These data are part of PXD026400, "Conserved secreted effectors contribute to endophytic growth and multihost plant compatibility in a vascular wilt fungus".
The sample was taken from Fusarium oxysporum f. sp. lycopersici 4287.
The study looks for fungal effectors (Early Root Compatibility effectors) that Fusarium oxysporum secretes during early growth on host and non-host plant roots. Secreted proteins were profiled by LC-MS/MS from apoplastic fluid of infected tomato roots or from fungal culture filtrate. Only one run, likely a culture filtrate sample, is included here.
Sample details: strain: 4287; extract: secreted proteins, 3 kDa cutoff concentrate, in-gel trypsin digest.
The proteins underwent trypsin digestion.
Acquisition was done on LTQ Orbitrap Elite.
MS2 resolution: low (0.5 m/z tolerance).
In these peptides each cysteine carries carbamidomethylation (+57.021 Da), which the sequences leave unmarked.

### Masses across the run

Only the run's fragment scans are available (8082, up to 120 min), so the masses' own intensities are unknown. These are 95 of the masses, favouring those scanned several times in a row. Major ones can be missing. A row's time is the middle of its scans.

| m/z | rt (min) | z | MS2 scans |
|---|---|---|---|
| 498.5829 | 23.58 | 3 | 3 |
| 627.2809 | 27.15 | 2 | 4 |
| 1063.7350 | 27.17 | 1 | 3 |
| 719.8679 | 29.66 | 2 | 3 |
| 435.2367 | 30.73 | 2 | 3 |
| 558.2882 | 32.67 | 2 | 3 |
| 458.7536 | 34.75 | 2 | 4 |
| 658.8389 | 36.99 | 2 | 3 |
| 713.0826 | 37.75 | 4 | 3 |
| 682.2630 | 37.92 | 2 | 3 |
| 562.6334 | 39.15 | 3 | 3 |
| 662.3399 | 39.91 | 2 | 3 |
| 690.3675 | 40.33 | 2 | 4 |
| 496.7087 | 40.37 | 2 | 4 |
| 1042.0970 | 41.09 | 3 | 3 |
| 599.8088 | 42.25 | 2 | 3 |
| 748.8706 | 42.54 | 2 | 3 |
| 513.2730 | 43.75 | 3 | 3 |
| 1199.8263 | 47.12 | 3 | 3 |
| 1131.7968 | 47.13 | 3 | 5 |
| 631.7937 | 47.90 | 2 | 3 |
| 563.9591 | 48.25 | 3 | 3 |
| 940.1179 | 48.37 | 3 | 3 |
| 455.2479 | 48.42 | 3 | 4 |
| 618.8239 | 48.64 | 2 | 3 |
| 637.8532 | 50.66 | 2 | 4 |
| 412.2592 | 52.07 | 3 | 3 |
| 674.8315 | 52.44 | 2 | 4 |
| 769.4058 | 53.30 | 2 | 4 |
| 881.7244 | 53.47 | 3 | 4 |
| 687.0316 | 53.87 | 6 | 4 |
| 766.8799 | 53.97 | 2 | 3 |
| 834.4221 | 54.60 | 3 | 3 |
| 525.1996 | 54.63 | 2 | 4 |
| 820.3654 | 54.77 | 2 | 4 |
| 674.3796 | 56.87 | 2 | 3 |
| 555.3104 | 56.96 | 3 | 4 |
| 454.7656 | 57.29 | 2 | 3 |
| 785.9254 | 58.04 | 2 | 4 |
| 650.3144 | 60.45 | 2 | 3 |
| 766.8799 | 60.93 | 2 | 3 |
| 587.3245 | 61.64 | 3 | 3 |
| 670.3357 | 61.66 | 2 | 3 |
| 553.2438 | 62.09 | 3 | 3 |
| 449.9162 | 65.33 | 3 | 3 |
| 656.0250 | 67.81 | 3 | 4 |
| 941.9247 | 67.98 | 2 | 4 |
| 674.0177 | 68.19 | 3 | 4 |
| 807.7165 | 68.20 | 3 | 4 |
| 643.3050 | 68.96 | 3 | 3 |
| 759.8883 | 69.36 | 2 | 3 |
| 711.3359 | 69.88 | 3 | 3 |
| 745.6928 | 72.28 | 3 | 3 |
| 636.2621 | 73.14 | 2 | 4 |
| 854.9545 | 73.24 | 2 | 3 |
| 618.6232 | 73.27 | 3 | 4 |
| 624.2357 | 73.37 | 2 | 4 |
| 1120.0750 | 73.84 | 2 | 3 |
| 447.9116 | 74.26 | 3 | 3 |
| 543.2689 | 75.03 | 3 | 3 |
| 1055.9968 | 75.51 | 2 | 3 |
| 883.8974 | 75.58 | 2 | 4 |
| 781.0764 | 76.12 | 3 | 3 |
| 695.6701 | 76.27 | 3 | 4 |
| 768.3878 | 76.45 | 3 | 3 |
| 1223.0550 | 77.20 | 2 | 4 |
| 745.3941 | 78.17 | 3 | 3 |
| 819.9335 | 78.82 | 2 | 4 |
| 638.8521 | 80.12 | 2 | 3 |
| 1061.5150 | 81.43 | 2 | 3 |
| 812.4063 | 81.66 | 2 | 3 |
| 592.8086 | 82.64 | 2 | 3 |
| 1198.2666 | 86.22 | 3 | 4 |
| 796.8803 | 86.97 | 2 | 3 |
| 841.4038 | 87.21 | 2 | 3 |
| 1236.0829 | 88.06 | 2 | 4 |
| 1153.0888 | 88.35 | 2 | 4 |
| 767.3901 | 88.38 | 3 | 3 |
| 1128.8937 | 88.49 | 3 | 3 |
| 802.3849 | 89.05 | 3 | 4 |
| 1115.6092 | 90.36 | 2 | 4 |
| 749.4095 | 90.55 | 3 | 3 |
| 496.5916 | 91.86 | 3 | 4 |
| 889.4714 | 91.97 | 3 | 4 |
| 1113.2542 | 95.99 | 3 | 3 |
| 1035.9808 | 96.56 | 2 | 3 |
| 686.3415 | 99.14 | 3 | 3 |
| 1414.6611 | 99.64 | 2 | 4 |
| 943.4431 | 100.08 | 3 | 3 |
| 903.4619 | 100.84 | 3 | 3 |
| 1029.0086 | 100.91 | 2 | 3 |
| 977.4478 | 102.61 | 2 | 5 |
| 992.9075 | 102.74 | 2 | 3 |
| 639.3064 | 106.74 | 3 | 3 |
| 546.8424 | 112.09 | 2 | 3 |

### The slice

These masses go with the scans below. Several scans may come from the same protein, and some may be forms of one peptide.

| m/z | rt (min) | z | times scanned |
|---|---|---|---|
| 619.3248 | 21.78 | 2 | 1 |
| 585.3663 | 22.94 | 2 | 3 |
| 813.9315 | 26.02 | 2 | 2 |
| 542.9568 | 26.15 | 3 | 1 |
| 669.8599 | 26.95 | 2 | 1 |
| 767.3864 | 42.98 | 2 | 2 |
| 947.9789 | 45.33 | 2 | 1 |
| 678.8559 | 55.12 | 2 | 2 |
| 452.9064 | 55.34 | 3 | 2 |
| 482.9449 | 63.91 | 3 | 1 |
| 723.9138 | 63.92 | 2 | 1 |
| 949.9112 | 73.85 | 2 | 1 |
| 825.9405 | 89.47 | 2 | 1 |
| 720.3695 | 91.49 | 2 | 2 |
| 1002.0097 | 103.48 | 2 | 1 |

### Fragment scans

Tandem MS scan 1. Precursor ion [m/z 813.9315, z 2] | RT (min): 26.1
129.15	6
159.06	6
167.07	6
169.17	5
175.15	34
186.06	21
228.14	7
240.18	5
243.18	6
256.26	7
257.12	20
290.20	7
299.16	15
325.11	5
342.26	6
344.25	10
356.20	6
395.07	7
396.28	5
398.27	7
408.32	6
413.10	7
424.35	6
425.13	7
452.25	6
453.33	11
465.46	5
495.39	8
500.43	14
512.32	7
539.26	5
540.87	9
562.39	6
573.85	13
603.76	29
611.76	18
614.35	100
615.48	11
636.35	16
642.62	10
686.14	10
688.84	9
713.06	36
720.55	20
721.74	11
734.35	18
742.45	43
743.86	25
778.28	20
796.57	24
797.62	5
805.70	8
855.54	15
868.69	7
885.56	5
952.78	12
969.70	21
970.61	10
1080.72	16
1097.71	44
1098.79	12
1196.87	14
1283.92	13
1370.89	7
Plausible peptides:
  ANASSVQNIKPQVDR	very strong, 99%
Protein: Adenosylhomocysteinase (FOXG_09273, A0A0J9VB46)
Assignments:
129.15	6	?
159.06	6	?
167.07	6	?
169.17	5	b2-NH3
175.15	34	y1
186.06	21	b2
228.14	7	?
240.18	5	b3-NH3
243.18	6	?
256.26	7	?
257.12	20	b3
290.20	7	y2
299.16	15	?
325.11	5	?
342.26	6	?
344.25	10	b4
356.20	6	?
395.07	7	?
396.28	5	?
398.27	7	?
408.32	6	?
413.10	7	b5-H2O
424.35	6	?
425.13	7	?
452.25	6	?
453.33	11	?
465.46	5	?
495.39	8	?
500.43	14	?
512.32	7	b6-H2O
539.26	5	?
540.87	9	?
562.39	6	?
573.85	13	?
603.76	29	?
611.76	18	?
614.35	100	y5
615.48	11	y5 iso1
636.35	16	?
642.62	10	y11 2+
686.14	10	y12 2+
688.84	9	?
713.06	36	?
720.55	20	?
721.74	11	?
734.35	18	?
742.45	43	y6
743.86	25	?
778.28	20	?
796.57	24	?
797.62	5	?
805.70	8	?
855.54	15	y7
868.69	7	?
885.56	5	b9
952.78	12	?
969.70	21	y8
970.61	10	y8 iso1
1080.72	16	?
1097.71	44	y9
1098.79	12	y9 iso1
1196.87	14	y10
1283.92	13	y11
1370.89	7	y12

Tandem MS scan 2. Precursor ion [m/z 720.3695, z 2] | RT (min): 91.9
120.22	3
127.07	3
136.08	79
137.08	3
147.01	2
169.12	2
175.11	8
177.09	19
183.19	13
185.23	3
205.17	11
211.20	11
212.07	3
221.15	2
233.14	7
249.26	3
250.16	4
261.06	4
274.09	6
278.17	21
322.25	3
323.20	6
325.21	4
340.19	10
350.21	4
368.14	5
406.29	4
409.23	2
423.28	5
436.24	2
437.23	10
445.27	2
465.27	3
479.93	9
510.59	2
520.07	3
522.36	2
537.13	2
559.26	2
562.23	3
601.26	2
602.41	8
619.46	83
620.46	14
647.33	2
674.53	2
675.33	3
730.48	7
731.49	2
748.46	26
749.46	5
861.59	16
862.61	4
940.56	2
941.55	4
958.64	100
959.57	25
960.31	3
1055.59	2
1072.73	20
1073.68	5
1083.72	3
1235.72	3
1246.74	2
Plausible peptides:
  GFYNPLEPVTFR	very strong, 99%
Protein: Uncharacterized protein (FOXG_13112, A0A0J9VU35)
Assignments:
120.22	3	immonium F
127.07	3	?
136.08	79	immonium Y
137.08	3	?
147.01	2	?
169.12	2	?
175.11	8	y1
177.09	19	a2
183.19	13	?
185.23	3	?
205.17	11	b2
211.20	11	?
212.07	3	?
221.15	2	?
233.14	7	?
249.26	3	?
250.16	4	?
261.06	4	?
274.09	6	?
278.17	21	?
322.25	3	y2
323.20	6	?
325.21	4	?
340.19	10	a3
350.21	4	b3-H2O
368.14	5	b3
406.29	4	y3-NH3
409.23	2	?
423.28	5	y3
436.24	2	?
437.23	10	?
445.27	2	?
465.27	3	b4-NH3
479.93	9	y8 2+
510.59	2	?
520.07	3	?
522.36	2	y4
537.13	2	?
559.26	2	?
562.23	3	b5-NH3
601.26	2	?
602.41	8	y5-NH3
619.46	83	y5
620.46	14	y5 iso1
647.33	2	?
674.53	2	?
675.33	3	b6-NH3
730.48	7	y6-H2O
731.49	2	?
748.46	26	y6
749.46	5	y6 iso1
861.59	16	y7
862.61	4	y7 iso1
940.56	2	y8-H2O
941.55	4	y8-NH3
958.64	100	y8
959.57	25	y8 iso1
960.31	3	?
1055.59	2	y9-NH3
1072.73	20	y9
1073.68	5	y9 iso1
1083.72	3	?
1235.72	3	y10
1246.74	2	?

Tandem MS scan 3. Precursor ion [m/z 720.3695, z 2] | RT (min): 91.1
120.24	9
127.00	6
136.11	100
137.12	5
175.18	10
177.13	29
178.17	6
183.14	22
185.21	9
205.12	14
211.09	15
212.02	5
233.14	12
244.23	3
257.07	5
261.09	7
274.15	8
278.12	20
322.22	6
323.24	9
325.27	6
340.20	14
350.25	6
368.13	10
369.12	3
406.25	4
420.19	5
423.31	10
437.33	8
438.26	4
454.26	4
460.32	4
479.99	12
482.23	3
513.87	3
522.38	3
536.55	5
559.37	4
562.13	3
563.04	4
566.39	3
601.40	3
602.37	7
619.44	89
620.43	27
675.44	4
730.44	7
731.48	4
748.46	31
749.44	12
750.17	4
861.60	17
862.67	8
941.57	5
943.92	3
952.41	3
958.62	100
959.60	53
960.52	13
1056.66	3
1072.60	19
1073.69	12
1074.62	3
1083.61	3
The same precursor as scan 2. The peaks in common include that scan's y3, y4, y5, y6, y7, y8, y8 2+ and y9.
Plausible peptides:
  GFYNPLEPVTFR	very strong, 99%
Protein: Uncharacterized protein (FOXG_13112, A0A0J9VU35)
Assignments:
120.24	9	immonium F
127.00	6	?
136.11	100	immonium Y
137.12	5	?
175.18	10	y1
177.13	29	a2
178.17	6	?
183.14	22	?
185.21	9	?
205.12	14	b2
211.09	15	?
212.02	5	?
233.14	12	?
244.23	3	?
257.07	5	?
261.09	7	?
274.15	8	?
278.12	20	?
322.22	6	y2
323.24	9	?
325.27	6	?
340.20	14	a3
350.25	6	b3-H2O
368.13	10	b3
369.12	3	b3 iso1
406.25	4	y3-NH3
420.19	5	?
423.31	10	y3
437.33	8	?
438.26	4	?
454.26	4	a4
460.32	4	?
479.99	12	y8 2+
482.23	3	b4
513.87	3	?
522.38	3	y4
536.55	5	?
559.37	4	?
562.13	3	?
563.04	4	?
566.39	3	?
601.40	3	y5-H2O
602.37	7	y5-NH3
619.44	89	y5
620.43	27	y5 iso1
675.44	4	b6-NH3
730.44	7	y6-H2O
731.48	4	?
748.46	31	y6
749.44	12	y6 iso1
750.17	4	?
861.60	17	y7
862.67	8	y7 iso1
941.57	5	y8-NH3
943.92	3	?
952.41	3	?
958.62	100	y8
959.60	53	y8 iso1
960.52	13	?
1056.66	3	?
1072.60	19	y9
1073.69	12	y9 iso1
1074.62	3	?
1083.61	3	?

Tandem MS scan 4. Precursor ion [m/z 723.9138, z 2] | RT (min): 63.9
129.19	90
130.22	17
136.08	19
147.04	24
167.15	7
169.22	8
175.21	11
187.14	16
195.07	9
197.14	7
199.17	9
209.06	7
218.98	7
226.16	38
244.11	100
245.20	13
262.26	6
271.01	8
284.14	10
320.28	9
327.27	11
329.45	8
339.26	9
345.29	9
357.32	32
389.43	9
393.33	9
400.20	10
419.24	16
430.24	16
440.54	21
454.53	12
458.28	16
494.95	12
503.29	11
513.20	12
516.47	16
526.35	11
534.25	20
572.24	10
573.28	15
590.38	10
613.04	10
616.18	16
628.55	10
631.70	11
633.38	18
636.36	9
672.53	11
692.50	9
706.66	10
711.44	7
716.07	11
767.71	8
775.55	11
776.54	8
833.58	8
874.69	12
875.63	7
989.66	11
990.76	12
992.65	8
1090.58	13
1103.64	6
Plausible peptides:
  TDKLDVGVYVLPK	very strong, 99%
Protein: Adenosylhomocysteinase (FOXG_09273, A0A0J9VB46)
Assignments:
129.19	90	y1-H2O
130.22	17	?
136.08	19	immonium Y
147.04	24	y1
167.15	7	?
169.22	8	?
175.21	11	?
187.14	16	?
195.07	9	?
197.14	7	?
199.17	9	b2-H2O
209.06	7	?
218.98	7	?
226.16	38	y2-H2O
244.11	100	y2
245.20	13	?
262.26	6	?
271.01	8	?
284.14	10	?
320.28	9	?
327.27	11	b3-H2O
329.45	8	?
339.26	9	y3-H2O
345.29	9	b3
357.32	32	y3
389.43	9	?
393.33	9	?
400.20	10	?
419.24	16	?
430.24	16	a4
440.54	21	?
454.53	12	?
458.28	16	b4
494.95	12	?
503.29	11	?
513.20	12	?
516.47	16	?
526.35	11	?
534.25	20	?
572.24	10	?
573.28	15	b5
590.38	10	?
613.04	10	?
616.18	16	?
628.55	10	?
631.70	11	?
633.38	18	?
636.36	9	?
672.53	11	b6
692.50	9	?
706.66	10	?
711.44	7	b7-H2O
716.07	11	?
767.71	8	?
775.55	11	y7
776.54	8	?
833.58	8	?
874.69	12	y8
875.63	7	y8 iso1
989.66	11	y9
990.76	12	?
992.65	8	?
1090.58	13	b10
1103.64	6	?

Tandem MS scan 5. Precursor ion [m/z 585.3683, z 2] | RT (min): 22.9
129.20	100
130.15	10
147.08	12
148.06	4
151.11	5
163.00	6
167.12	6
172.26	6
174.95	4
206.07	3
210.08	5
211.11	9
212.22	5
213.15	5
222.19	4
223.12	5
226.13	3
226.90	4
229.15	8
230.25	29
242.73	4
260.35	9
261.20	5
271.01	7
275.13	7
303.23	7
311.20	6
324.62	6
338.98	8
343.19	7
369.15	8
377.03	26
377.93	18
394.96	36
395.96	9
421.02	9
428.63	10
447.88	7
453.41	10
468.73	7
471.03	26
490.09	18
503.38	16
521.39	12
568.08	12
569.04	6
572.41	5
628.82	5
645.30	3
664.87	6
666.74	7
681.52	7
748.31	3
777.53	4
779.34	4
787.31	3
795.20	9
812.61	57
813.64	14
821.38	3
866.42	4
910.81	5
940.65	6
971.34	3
Plausible peptides: none found

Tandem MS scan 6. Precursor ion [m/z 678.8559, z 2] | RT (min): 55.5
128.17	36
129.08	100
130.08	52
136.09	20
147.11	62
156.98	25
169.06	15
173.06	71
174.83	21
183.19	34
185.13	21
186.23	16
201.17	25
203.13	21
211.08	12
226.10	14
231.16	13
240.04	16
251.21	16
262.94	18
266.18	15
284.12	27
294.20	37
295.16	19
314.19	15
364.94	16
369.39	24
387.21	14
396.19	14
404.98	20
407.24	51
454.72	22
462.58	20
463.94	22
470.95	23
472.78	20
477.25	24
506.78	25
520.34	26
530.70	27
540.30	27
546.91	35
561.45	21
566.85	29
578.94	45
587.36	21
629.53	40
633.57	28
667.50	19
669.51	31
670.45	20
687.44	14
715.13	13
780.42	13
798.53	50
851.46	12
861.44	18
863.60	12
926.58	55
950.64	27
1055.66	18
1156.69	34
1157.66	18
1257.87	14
Plausible peptides:
  VTTEKEFDLFK	very strong, 99%
Protein: 1,3-beta-glucanosyltransferase (FOXG_05331, A0A0J9UVE4)
Assignments:
128.17	36	?
129.08	100	y1-H2O
130.08	52	?
136.09	20	?
147.11	62	y1
156.98	25	?
169.06	15	?
173.06	71	a2
174.83	21	?
183.19	34	b2-H2O
185.13	21	?
186.23	16	?
201.17	25	b2
203.13	21	?
211.08	12	?
226.10	14	?
231.16	13	?
240.04	16	?
251.21	16	?
262.94	18	?
266.18	15	?
284.12	27	b3-H2O
294.20	37	y2
295.16	19	?
314.19	15	?
364.94	16	?
369.39	24	?
387.21	14	?
396.19	14	?
404.98	20	?
407.24	51	y3
454.72	22	?
462.58	20	?
463.94	22	y7 2+
470.95	23	?
472.78	20	?
477.25	24	?
506.78	25	?
520.34	26	?
530.70	27	?
540.30	27	?
546.91	35	?
561.45	21	?
566.85	29	?
578.94	45	y9 2+
587.36	21	?
629.53	40	y10 2+
633.57	28	?
667.50	19	?
669.51	31	y5
670.45	20	?
687.44	14	?
715.13	13	?
780.42	13	y6-H2O
798.53	50	y6
851.46	12	?
861.44	18	?
863.60	12	?
926.58	55	y7
950.64	27	b8
1055.66	18	y8
1156.69	34	y9
1157.66	18	y9 iso1
1257.87	14	y10

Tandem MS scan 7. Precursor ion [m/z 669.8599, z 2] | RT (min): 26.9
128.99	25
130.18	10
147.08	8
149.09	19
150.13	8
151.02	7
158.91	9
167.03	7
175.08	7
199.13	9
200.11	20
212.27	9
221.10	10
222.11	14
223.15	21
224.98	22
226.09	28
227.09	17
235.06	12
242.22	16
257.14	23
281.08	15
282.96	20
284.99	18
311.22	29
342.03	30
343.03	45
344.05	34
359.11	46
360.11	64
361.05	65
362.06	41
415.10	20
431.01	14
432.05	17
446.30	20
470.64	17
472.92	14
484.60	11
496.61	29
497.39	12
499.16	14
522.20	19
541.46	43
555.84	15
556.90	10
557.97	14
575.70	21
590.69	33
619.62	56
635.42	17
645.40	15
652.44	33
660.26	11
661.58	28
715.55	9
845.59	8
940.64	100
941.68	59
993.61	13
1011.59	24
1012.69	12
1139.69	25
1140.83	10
Plausible peptides:
  AQGAAPGAVVASPSR	very strong, 98%
Protein: Glucoamylase (FOXG_13566, A0A0J9VVG1)
Assignments:
128.99	25	?
130.18	10	?
147.08	8	?
149.09	19	?
150.13	8	?
151.02	7	?
158.91	9	?
167.03	7	?
175.08	7	y1
199.13	9	?
200.11	20	b2
212.27	9	?
221.10	10	?
222.11	14	?
223.15	21	?
224.98	22	?
226.09	28	?
227.09	17	?
235.06	12	?
242.22	16	?
257.14	23	b3
281.08	15	?
282.96	20	?
284.99	18	?
311.22	29	b4-NH3
342.03	30	?
343.03	45	?
344.05	34	?
359.11	46	y3
360.11	64	?
361.05	65	?
362.06	41	?
415.10	20	?
431.01	14	?
432.05	17	?
446.30	20	y4
470.64	17	?
472.92	14	?
484.60	11	?
496.61	29	?
497.39	12	?
499.16	14	?
522.20	19	?
541.46	43	?
555.84	15	?
556.90	10	?
557.97	14	?
575.70	21	?
590.69	33	?
619.62	56	?
635.42	17	?
645.40	15	?
652.44	33	?
660.26	11	?
661.58	28	?
715.55	9	y7
845.59	8	?
940.64	100	y10
941.68	59	y10 iso1
993.61	13	y11-H2O
1011.59	24	y11
1012.69	12	y11 iso1
1139.69	25	y13
1140.83	10	y13 iso1

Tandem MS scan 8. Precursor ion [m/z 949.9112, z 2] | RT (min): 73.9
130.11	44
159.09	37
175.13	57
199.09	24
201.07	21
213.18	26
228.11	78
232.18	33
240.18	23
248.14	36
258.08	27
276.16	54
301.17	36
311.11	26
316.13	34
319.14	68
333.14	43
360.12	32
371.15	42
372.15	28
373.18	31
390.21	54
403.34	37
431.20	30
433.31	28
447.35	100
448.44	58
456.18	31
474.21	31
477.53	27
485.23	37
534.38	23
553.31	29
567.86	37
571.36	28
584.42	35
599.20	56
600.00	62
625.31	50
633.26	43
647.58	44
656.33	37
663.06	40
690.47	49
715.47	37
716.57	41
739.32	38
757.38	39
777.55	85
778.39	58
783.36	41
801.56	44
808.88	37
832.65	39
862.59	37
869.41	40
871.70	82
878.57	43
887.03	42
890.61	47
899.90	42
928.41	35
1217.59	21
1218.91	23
Plausible peptides: unknown

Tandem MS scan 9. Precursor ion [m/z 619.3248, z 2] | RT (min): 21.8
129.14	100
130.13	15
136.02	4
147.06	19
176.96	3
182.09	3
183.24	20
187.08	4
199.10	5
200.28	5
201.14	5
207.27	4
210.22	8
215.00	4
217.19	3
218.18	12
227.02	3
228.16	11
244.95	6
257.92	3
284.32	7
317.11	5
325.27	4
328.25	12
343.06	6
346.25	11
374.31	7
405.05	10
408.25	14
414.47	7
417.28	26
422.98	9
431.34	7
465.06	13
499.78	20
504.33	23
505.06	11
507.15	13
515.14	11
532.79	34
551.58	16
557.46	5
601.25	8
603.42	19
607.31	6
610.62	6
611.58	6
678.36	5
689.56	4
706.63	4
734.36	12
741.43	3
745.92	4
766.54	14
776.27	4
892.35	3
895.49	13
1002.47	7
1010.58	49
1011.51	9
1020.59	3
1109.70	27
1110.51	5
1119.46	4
Plausible peptides:
  KVDEYVSAQAK	very strong, 99%
Protein: Glucoamylase (FOXG_13566, A0A0J9VVG1)
Assignments:
129.14	100	y1-H2O
130.13	15	?
136.02	4	immonium Y
147.06	19	y1
176.96	3	?
182.09	3	?
183.24	20	?
187.08	4	?
199.10	5	?
200.28	5	?
201.14	5	?
207.27	4	?
210.22	8	b2-H2O
215.00	4	?
217.19	3	?
218.18	12	y2
227.02	3	?
228.16	11	b2
244.95	6	?
257.92	3	?
284.32	7	?
317.11	5	?
325.27	4	b3-H2O
328.25	12	y3-H2O
343.06	6	?
346.25	11	y3
374.31	7	?
405.05	10	?
408.25	14	?
414.47	7	?
417.28	26	y4
422.98	9	?
431.34	7	?
465.06	13	?
499.78	20	?
504.33	23	y5
505.06	11	?
507.15	13	?
515.14	11	?
532.79	34	?
551.58	16	?
557.46	5	?
601.25	8	?
603.42	19	y6
607.31	6	a5
610.62	6	?
611.58	6	?
678.36	5	?
689.56	4	?
706.63	4	?
734.36	12	b6
741.43	3	?
745.92	4	?
766.54	14	y7
776.27	4	?
892.35	3	b8
895.49	13	y8
1002.47	7	b9-H2O
1010.58	49	y9
1011.51	9	y9 iso1
1020.59	3	b9
1109.70	27	y10
1110.51	5	y10 iso1
1119.46	4	?

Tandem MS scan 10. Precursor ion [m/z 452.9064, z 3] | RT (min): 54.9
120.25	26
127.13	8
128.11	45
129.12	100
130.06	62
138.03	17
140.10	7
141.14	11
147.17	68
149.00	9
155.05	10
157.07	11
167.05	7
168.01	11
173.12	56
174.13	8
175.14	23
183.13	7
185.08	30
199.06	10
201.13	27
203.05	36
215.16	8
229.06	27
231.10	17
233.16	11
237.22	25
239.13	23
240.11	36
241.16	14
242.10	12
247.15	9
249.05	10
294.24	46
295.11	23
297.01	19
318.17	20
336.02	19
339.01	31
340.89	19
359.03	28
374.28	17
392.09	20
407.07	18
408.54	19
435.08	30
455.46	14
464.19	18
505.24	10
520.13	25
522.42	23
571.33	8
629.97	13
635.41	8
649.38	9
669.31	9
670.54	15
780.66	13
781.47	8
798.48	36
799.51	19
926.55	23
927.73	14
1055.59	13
Same neutral mass as scan 6, in a different charge state. The peaks in common include scan 6's b2, y1, y2, y5, y6, y7 and y8.
Plausible peptides:
  VTTEKEFDLFK	very strong, 99%
Protein: 1,3-beta-glucanosyltransferase (FOXG_05331, A0A0J9UVE4)
Assignments:
120.25	26	immonium F
127.13	8	?
128.11	45	?
129.12	100	y1-H2O
130.06	62	?
138.03	17	?
140.10	7	?
141.14	11	?
147.17	68	y1
149.00	9	?
155.05	10	?
157.07	11	?
167.05	7	?
168.01	11	?
173.12	56	a2
174.13	8	?
175.14	23	?
183.13	7	b2-H2O
185.08	30	?
199.06	10	?
201.13	27	b2
203.05	36	?
215.16	8	?
229.06	27	?
231.10	17	?
233.16	11	?
237.22	25	?
239.13	23	?
240.11	36	?
241.16	14	?
242.10	12	?
247.15	9	?
249.05	10	?
294.24	46	y2
295.11	23	?
297.01	19	?
318.17	20	?
336.02	19	?
339.01	31	?
340.89	19	?
359.03	28	?
374.28	17	?
392.09	20	?
407.07	18	?
408.54	19	?
435.08	30	?
455.46	14	?
464.19	18	?
505.24	10	?
520.13	25	?
522.42	23	y4
571.33	8	?
629.97	13	?
635.41	8	?
649.38	9	?
669.31	9	y5
670.54	15	?
780.66	13	?
781.47	8	?
798.48	36	y6
799.51	19	y6 iso1
926.55	23	y7
927.73	14	y7 iso1
1055.59	13	y8

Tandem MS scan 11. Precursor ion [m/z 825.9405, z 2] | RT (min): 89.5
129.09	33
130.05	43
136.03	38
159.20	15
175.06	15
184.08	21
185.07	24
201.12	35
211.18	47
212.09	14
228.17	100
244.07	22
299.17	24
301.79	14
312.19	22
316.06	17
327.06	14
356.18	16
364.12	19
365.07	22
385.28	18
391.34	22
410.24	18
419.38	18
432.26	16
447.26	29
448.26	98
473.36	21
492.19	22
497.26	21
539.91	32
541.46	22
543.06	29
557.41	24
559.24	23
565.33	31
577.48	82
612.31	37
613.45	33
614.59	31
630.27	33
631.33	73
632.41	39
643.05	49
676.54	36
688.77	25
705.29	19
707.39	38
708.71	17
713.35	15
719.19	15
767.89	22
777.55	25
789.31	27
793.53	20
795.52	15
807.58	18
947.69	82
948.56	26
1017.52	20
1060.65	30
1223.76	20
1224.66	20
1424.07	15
Plausible peptides:
  VQAEYLGLTVEGPFK	very strong, 99%
Protein: Adenosylhomocysteinase (FOXG_09273, A0A0J9VB46)
Assignments:
129.09	33	y1-H2O
130.05	43	?
136.03	38	immonium Y
159.20	15	?
175.06	15	?
184.08	21	?
185.07	24	?
201.12	35	?
211.18	47	b2-NH3
212.09	14	?
228.17	100	b2
244.07	22	?
299.17	24	b3
301.79	14	?
312.19	22	?
316.06	17	?
327.06	14	?
356.18	16	?
364.12	19	?
365.07	22	?
385.28	18	?
391.34	22	y3
410.24	18	b4-H2O
419.38	18	?
432.26	16	?
447.26	29	?
448.26	98	y4
473.36	21	?
492.19	22	?
497.26	21	?
539.91	32	?
541.46	22	?
543.06	29	?
557.41	24	?
559.24	23	?
565.33	31	?
577.48	82	y5
612.31	37	y11 2+
613.45	33	?
614.59	31	?
630.27	33	?
631.33	73	?
632.41	39	?
643.05	49	?
676.54	36	y6
688.77	25	?
705.29	19	?
707.39	38	?
708.71	17	?
713.35	15	?
719.19	15	?
767.89	22	?
777.55	25	y7
789.31	27	?
793.53	20	?
795.52	15	?
807.58	18	?
947.69	82	y9
948.56	26	y9 iso1
1017.52	20	?
1060.65	30	y10
1223.76	20	y11
1224.66	20	?
1424.07	15	y13

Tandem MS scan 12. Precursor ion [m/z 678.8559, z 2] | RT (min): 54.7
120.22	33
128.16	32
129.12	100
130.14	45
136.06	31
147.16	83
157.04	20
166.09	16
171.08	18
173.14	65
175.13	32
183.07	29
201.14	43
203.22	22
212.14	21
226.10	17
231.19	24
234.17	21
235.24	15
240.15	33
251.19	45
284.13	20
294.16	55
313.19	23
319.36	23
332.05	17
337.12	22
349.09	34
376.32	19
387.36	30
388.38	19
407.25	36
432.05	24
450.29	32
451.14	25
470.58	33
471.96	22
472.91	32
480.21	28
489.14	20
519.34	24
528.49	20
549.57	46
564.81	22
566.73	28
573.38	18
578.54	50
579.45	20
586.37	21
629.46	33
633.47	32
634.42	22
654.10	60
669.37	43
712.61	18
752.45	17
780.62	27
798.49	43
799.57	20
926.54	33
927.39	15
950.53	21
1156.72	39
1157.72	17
The same precursor as scan 6. Recurring here: scan 6's y1, y2, y3, y5, y6, y7, y9 and y10 2+.
Plausible peptides:
  VTTEKEFDLFK	very strong, 99%
Protein: 1,3-beta-glucanosyltransferase (FOXG_05331, A0A0J9UVE4)
Assignments:
120.22	33	immonium F
128.16	32	?
129.12	100	y1-H2O
130.14	45	?
136.06	31	?
147.16	83	y1
157.04	20	?
166.09	16	?
171.08	18	?
173.14	65	a2
175.13	32	?
183.07	29	b2-H2O
201.14	43	b2
203.22	22	?
212.14	21	?
226.10	17	?
231.19	24	?
234.17	21	?
235.24	15	?
240.15	33	?
251.19	45	?
284.13	20	b3-H2O
294.16	55	y2
313.19	23	?
319.36	23	?
332.05	17	?
337.12	22	?
349.09	34	?
376.32	19	?
387.36	30	?
388.38	19	?
407.25	36	y3
432.05	24	?
450.29	32	?
451.14	25	?
470.58	33	?
471.96	22	?
472.91	32	?
480.21	28	?
489.14	20	?
519.34	24	y8-H2O 2+
528.49	20	y8 2+
549.57	46	?
564.81	22	?
566.73	28	?
573.38	18	?
578.54	50	?
579.45	20	?
586.37	21	?
629.46	33	y10 2+
633.47	32	?
634.42	22	?
654.10	60	?
669.37	43	y5
712.61	18	?
752.45	17	?
780.62	27	?
798.49	43	y6
799.57	20	y6 iso1
926.54	33	y7
927.39	15	y7 iso1
950.53	21	b8
1156.72	39	y9
1157.72	17	y9 iso1

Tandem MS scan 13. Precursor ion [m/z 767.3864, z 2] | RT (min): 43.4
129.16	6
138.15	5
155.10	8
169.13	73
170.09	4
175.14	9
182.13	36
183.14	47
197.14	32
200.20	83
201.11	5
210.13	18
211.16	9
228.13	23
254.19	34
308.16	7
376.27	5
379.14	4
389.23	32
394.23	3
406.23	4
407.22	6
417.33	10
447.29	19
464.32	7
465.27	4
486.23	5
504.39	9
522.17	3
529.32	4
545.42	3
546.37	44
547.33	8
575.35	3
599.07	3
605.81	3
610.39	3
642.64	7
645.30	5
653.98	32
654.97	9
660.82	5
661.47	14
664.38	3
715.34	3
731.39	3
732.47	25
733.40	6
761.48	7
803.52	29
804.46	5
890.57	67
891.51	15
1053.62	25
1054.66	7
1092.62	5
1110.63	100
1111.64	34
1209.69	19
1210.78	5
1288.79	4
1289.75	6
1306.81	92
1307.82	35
Plausible peptides:
  QVPVGYSAADVASNR	very strong, 99%
Protein: 1,3-beta-glucanosyltransferase (FOXG_05331, A0A0J9UVE4)
Assignments:
129.16	6	?
138.15	5	?
155.10	8	?
169.13	73	?
170.09	4	?
175.14	9	y1
182.13	36	?
183.14	47	?
197.14	32	?
200.20	83	a2
201.11	5	?
210.13	18	b2-H2O
211.16	9	?
228.13	23	b2
254.19	34	?
308.16	7	b3-NH3
376.27	5	y3
379.14	4	?
389.23	32	?
394.23	3	?
406.23	4	b4-H2O
407.22	6	b4-NH3
417.33	10	?
447.29	19	y4
464.32	7	b5-NH3
465.27	4	?
486.23	5	?
504.39	9	?
522.17	3	?
529.32	4	y5-NH3
545.42	3	?
546.37	44	y5
547.33	8	y5 iso1
575.35	3	?
599.07	3	?
605.81	3	?
610.39	3	?
642.64	7	?
645.30	5	?
653.98	32	y13 2+
654.97	9	?
660.82	5	?
661.47	14	y6
664.38	3	?
715.34	3	y7-NH3
731.39	3	b7
732.47	25	y7
733.40	6	y7 iso1
761.48	7	?
803.52	29	y8
804.46	5	y8 iso1
890.57	67	y9
891.51	15	y9 iso1
1053.62	25	y10
1054.66	7	y10 iso1
1092.62	5	y11-H2O
1110.63	100	y11
1111.64	34	y11 iso1
1209.69	19	y12
1210.78	5	y12 iso1
1288.79	4	y13-H2O
1289.75	6	y13-NH3
1306.81	92	y13
1307.82	35	y13 iso1

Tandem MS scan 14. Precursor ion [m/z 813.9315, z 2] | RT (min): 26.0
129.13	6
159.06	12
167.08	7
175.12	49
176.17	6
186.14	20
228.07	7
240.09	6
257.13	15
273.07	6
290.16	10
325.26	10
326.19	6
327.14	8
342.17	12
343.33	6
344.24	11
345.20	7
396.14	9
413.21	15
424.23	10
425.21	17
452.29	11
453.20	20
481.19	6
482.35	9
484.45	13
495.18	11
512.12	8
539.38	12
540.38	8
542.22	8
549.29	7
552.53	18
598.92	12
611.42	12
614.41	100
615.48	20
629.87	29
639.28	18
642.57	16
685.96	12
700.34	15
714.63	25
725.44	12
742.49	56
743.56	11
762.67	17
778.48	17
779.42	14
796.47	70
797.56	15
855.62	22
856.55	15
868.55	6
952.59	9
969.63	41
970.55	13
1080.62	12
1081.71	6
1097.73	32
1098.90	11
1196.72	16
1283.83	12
Same precursor as scan 1 and at about the same time. Shared peaks include scan 1's y6, y7, y8, y9, y10, y11, y11 2+ and y12 2+.
Plausible peptides:
  ANASSVQNIKPQVDR	very strong, 99%
Protein: Adenosylhomocysteinase (FOXG_09273, A0A0J9VB46)
Assignments:
129.13	6	?
159.06	12	?
167.08	7	?
175.12	49	y1
176.17	6	?
186.14	20	b2
228.07	7	?
240.09	6	b3-NH3
257.13	15	b3
273.07	6	y2-NH3
290.16	10	y2
325.26	10	?
326.19	6	?
327.14	8	b4-NH3
342.17	12	?
343.33	6	?
344.24	11	b4
345.20	7	?
396.14	9	?
413.21	15	b5-H2O
424.23	10	?
425.21	17	?
452.29	11	?
453.20	20	?
481.19	6	?
482.35	9	?
484.45	13	?
495.18	11	?
512.12	8	?
539.38	12	?
540.38	8	?
542.22	8	?
549.29	7	y9 2+
552.53	18	?
598.92	12	y10 2+
611.42	12	?
614.41	100	y5
615.48	20	y5 iso1
629.87	29	?
639.28	18	?
642.57	16	y11 2+
685.96	12	y12 2+
700.34	15	?
714.63	25	?
725.44	12	y6-NH3
742.49	56	y6
743.56	11	y6 iso1
762.67	17	?
778.48	17	y14 2+
779.42	14	?
796.47	70	?
797.56	15	?
855.62	22	y7
856.55	15	y7 iso1
868.55	6	b9-NH3
952.59	9	y8-NH3
969.63	41	y8
970.55	13	y8 iso1
1080.62	12	y9-NH3
1081.71	6	y9-NH3 iso1
1097.73	32	y9
1098.90	11	y9 iso1
1196.72	16	y10
1283.83	12	y11

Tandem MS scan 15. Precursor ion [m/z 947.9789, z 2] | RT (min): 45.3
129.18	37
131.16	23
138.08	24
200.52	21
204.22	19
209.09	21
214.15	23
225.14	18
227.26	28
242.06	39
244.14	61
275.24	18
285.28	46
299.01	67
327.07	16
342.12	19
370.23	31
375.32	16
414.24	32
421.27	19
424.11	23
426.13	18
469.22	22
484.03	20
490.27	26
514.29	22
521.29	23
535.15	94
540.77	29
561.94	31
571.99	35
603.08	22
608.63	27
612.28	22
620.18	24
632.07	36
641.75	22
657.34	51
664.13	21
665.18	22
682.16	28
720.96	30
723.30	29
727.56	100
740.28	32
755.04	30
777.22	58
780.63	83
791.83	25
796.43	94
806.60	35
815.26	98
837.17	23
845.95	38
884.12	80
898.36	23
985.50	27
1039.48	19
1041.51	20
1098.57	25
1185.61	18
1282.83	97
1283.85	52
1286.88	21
Plausible peptides:
  LQGVTNPSGGPETGGLGEPK	strong, 90%
Protein: Glucoamylase (FOXG_13566, A0A0J9VVG1)
Assignments:
129.18	37	y1-H2O
131.16	23	?
138.08	24	?
200.52	21	?
204.22	19	?
209.09	21	?
214.15	23	a2
225.14	18	b2-NH3
227.26	28	?
242.06	39	b2
244.14	61	y2
275.24	18	?
285.28	46	?
299.01	67	b3
327.07	16	?
342.12	19	?
370.23	31	a4
375.32	16	?
414.24	32	?
421.27	19	?
424.11	23	?
426.13	18	?
469.22	22	?
484.03	20	?
490.27	26	?
514.29	22	?
521.29	23	y11 2+
535.15	94	?
540.77	29	?
561.94	31	?
571.99	35	?
603.08	22	?
608.63	27	?
612.28	22	?
620.18	24	?
632.07	36	?
641.75	22	y14 2+
657.34	51	y7
664.13	21	?
665.18	22	?
682.16	28	?
720.96	30	?
723.30	29	?
727.56	100	?
740.28	32	?
755.04	30	?
777.22	58	?
780.63	83	?
791.83	25	?
796.43	94	?
806.60	35	?
815.26	98	?
837.17	23	?
845.95	38	?
884.12	80	?
898.36	23	?
985.50	27	?
1039.48	19	?
1041.51	20	y11
1098.57	25	y12
1185.61	18	y13
1282.83	97	y14
1283.85	52	y14 iso1
1286.88	21	?

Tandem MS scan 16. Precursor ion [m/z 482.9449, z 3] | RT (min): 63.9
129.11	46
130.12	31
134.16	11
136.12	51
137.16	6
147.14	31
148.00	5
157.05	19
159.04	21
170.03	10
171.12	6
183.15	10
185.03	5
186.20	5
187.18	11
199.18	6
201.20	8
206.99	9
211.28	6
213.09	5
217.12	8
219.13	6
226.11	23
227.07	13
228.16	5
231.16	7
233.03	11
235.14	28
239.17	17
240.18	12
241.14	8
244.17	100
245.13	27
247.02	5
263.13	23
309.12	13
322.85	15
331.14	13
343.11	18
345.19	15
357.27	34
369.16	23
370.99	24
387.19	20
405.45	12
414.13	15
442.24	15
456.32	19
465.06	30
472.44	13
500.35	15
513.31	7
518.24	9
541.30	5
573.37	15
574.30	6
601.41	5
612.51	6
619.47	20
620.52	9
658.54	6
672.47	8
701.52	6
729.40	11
The same neutral mass as scan 4, in a different charge state and at about the same time. Shared peaks include scan 4's b3, b5, b6, y1, y2 and y3.
Plausible peptides:
  TDKLDVGVYVLPK	very strong, 99%
Protein: Adenosylhomocysteinase (FOXG_09273, A0A0J9VB46)
Assignments:
129.11	46	y1-H2O
130.12	31	?
134.16	11	?
136.12	51	immonium Y
137.16	6	?
147.14	31	y1
148.00	5	?
157.05	19	?
159.04	21	?
170.03	10	?
171.12	6	?
183.15	10	?
185.03	5	?
186.20	5	?
187.18	11	?
199.18	6	b2-H2O
201.20	8	?
206.99	9	?
211.28	6	?
213.09	5	?
217.12	8	b2
219.13	6	?
226.11	23	?
227.07	13	?
228.16	5	?
231.16	7	?
233.03	11	?
235.14	28	?
239.17	17	?
240.18	12	?
241.14	8	?
244.17	100	y2
245.13	27	?
247.02	5	?
263.13	23	?
309.12	13	?
322.85	15	?
331.14	13	?
343.11	18	?
345.19	15	b3
357.27	34	y3
369.16	23	?
370.99	24	?
387.19	20	?
405.45	12	?
414.13	15	?
442.24	15	?
456.32	19	y4
465.06	30	?
472.44	13	?
500.35	15	?
513.31	7	?
518.24	9	?
541.30	5	?
573.37	15	b5
574.30	6	b5 iso1
601.41	5	y5-H2O
612.51	6	?
619.47	20	y5
620.52	9	y5 iso1
658.54	6	?
672.47	8	b6
701.52	6	?
729.40	11	b7

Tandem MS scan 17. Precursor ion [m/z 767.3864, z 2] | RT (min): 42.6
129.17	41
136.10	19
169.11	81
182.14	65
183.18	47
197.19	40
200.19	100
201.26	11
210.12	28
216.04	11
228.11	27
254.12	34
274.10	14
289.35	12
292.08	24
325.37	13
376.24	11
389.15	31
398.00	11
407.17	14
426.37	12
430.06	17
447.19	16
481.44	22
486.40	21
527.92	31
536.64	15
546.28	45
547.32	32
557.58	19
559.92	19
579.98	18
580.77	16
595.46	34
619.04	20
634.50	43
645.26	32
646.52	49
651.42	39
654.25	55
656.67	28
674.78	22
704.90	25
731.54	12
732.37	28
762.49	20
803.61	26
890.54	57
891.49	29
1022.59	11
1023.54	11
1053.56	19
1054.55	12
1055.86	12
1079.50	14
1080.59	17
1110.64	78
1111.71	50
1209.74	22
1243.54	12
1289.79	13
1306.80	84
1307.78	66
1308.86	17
Same precursor as scan 13. Shared peaks include that scan's y7, y8, y9, y10, y11, y12, y13 and y13 2+.
Plausible peptides:
  QVPVGYSAADVASNR	very strong, 99%
Protein: 1,3-beta-glucanosyltransferase (FOXG_05331, A0A0J9UVE4)
Assignments:
129.17	41	?
136.10	19	immonium Y
169.11	81	?
182.14	65	?
183.18	47	?
197.19	40	?
200.19	100	a2
201.26	11	?
210.12	28	b2-H2O
216.04	11	?
228.11	27	b2
254.12	34	?
274.10	14	?
289.35	12	y2
292.08	24	?
325.37	13	b3
376.24	11	y3
389.15	31	?
398.00	11	?
407.17	14	b4-NH3
426.37	12	?
430.06	17	?
447.19	16	y4
481.44	22	b5
486.40	21	?
527.92	31	?
536.64	15	?
546.28	45	y5
547.32	32	?
557.58	19	?
559.92	19	?
579.98	18	?
580.77	16	?
595.46	34	?
619.04	20	?
634.50	43	?
645.26	32	?
646.52	49	?
651.42	39	?
654.25	55	y13 2+
656.67	28	?
674.78	22	?
704.90	25	?
731.54	12	b7
732.37	28	y7
762.49	20	?
803.61	26	y8
890.54	57	y9
891.49	29	y9 iso1
1022.59	11	?
1023.54	11	?
1053.56	19	y10
1054.55	12	y10 iso1
1055.86	12	?
1079.50	14	?
1080.59	17	?
1110.64	78	y11
1111.71	50	y11 iso1
1209.74	22	y12
1243.54	12	?
1289.79	13	y13-NH3
1306.80	84	y13
1307.78	66	y13 iso1
1308.86	17	?

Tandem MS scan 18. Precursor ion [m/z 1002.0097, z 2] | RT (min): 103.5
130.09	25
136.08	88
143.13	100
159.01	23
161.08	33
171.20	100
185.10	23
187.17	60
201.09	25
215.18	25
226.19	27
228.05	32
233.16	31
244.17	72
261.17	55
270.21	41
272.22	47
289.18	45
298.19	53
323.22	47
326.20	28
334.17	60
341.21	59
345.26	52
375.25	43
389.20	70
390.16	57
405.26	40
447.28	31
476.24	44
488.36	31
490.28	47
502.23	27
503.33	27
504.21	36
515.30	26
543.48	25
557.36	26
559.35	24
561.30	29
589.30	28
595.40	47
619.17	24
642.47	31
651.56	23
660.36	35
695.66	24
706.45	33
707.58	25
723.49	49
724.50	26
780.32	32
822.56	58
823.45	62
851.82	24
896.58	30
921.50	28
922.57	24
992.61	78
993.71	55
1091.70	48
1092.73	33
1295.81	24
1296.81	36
Plausible peptides:
  AVTSYADGFVAVVQSYTPK	very strong, 99%
Protein: Glucoamylase (FOXG_13566, A0A0J9VVG1)
Assignments:
130.09	25	y1-NH3
136.08	88	immonium Y
143.13	100	a2
159.01	23	?
161.08	33	?
171.20	100	b2
185.10	23	?
187.17	60	?
201.09	25	?
215.18	25	?
226.19	27	y2-H2O
228.05	32	?
233.16	31	?
244.17	72	y2 or a3
261.17	55	?
270.21	41	?
272.22	47	b3
289.18	45	?
298.19	53	?
323.22	47	?
326.20	28	?
334.17	60	?
341.21	59	b4-H2O
345.26	52	y3
375.25	43	?
389.20	70	?
390.16	57	?
405.26	40	?
447.28	31	?
476.24	44	?
488.36	31	?
490.28	47	?
502.23	27	?
503.33	27	?
504.21	36	?
515.30	26	?
543.48	25	?
557.36	26	?
559.35	24	?
561.30	29	?
589.30	28	?
595.40	47	y5
619.17	24	?
642.47	31	?
651.56	23	?
660.36	35	?
695.66	24	?
706.45	33	?
707.58	25	?
723.49	49	y6
724.50	26	y6 iso1
780.32	32	?
822.56	58	y7
823.45	62	?
851.82	24	?
896.58	30	?
921.50	28	y8
922.57	24	?
992.61	78	y9
993.71	55	y9 iso1
1091.70	48	y10
1092.73	33	y10 iso1
1295.81	24	y12
1296.81	36	?

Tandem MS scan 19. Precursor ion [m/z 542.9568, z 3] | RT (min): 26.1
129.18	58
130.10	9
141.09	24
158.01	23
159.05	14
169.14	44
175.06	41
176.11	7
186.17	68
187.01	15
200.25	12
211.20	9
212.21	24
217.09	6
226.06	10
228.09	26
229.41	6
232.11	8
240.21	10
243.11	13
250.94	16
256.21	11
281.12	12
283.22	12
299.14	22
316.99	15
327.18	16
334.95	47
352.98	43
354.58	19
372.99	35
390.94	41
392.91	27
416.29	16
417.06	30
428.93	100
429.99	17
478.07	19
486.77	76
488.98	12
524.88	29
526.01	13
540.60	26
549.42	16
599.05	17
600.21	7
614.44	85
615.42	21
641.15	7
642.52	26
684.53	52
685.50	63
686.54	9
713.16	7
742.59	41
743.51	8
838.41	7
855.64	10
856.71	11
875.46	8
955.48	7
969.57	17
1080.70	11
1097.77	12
The same neutral mass as scan 1, at another charge and at about the same time. The peaks in common include scan 1's b2, y1, y5, y6, y7, y8, y9 and y11 2+.
Plausible peptides:
  ANASSVQNIKPQVDR	very strong, 99%
Protein: Adenosylhomocysteinase (FOXG_09273, A0A0J9VB46)
Assignments:
129.18	58	?
130.10	9	?
141.09	24	?
158.01	23	?
159.05	14	?
169.14	44	b2-NH3
175.06	41	y1
176.11	7	?
186.17	68	b2
187.01	15	?
200.25	12	?
211.20	9	?
212.21	24	?
217.09	6	?
226.06	10	?
228.09	26	?
229.41	6	?
232.11	8	?
240.21	10	b3-NH3
243.11	13	?
250.94	16	?
256.21	11	?
281.12	12	?
283.22	12	?
299.14	22	?
316.99	15	?
327.18	16	b4-NH3
334.95	47	?
352.98	43	?
354.58	19	?
372.99	35	?
390.94	41	?
392.91	27	?
416.29	16	?
417.06	30	?
428.93	100	?
429.99	17	?
478.07	19	?
486.77	76	?
488.98	12	?
524.88	29	?
526.01	13	?
540.60	26	y9-H2O 2+
549.42	16	y9 2+
599.05	17	y10 2+
600.21	7	?
614.44	85	y5
615.42	21	y5 iso1
641.15	7	?
642.52	26	y11 2+
684.53	52	?
685.50	63	?
686.54	9	?
713.16	7	?
742.59	41	y6
743.51	8	y6 iso1
838.41	7	y7-NH3
855.64	10	y7
856.71	11	?
875.46	8	?
955.48	7	?
969.57	17	y8
1080.70	11	y9-NH3
1097.77	12	y9

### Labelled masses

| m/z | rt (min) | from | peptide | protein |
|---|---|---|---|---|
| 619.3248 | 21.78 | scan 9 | KVDEYVSAQAK | Glucoamylase (A0A0J9VVG1) |
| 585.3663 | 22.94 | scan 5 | unassigned | - |
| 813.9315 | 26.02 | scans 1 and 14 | ANASSVQNIKPQVDR | Adenosylhomocysteinase (A0A0J9VB46) |
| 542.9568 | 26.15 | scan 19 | ANASSVQNIKPQVDR | Adenosylhomocysteinase (A0A0J9VB46) |
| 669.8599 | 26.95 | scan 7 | AQGAAPGAVVASPSR | Glucoamylase (A0A0J9VVG1) |
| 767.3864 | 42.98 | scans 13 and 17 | QVPVGYSAADVASNR | 1,3-beta-glucanosyltransferase (A0A0J9UVE4) |
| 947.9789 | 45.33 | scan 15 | LQGVTNPSGGPETGGLGEPK | Glucoamylase (A0A0J9VVG1) |
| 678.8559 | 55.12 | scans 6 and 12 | VTTEKEFDLFK | 1,3-beta-glucanosyltransferase (A0A0J9UVE4) |
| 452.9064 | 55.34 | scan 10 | VTTEKEFDLFK | 1,3-beta-glucanosyltransferase (A0A0J9UVE4) |
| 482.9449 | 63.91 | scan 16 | TDKLDVGVYVLPK | Adenosylhomocysteinase (A0A0J9VB46) |
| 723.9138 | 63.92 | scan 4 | TDKLDVGVYVLPK | Adenosylhomocysteinase (A0A0J9VB46) |
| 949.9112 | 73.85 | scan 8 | unassigned | - |
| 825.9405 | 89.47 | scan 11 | VQAEYLGLTVEGPFK | Adenosylhomocysteinase (A0A0J9VB46) |
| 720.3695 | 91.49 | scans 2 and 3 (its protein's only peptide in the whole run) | GFYNPLEPVTFR | Uncharacterized protein (A0A0J9VU35) (rests on one peptide) |
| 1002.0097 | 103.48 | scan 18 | AVTSYADGFVAVVQSYTPK | Glucoamylase (A0A0J9VVG1) |

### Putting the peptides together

- Scans 1, 4, 11, 14, 16 and 19: 3 peptides of Adenosylhomocysteinase (FOXG_09273, A0A0J9VB46). These scans cover residues 316-330, 393-405 and 429-443 of its 449 residues.
- Scans 6, 10, 12, 13 and 17: 2 peptides of 1,3-beta-glucanosyltransferase (FOXG_05331, A0A0J9UVE4). These scans cover residues 194-208 and 313-323 of its 448 residues.
- Scans 7, 9, 15 and 18: 4 peptides of Glucoamylase (FOXG_13566, A0A0J9VVG1). These scans cover residues 54-68, 102-132 and 402-420 of its 582 residues.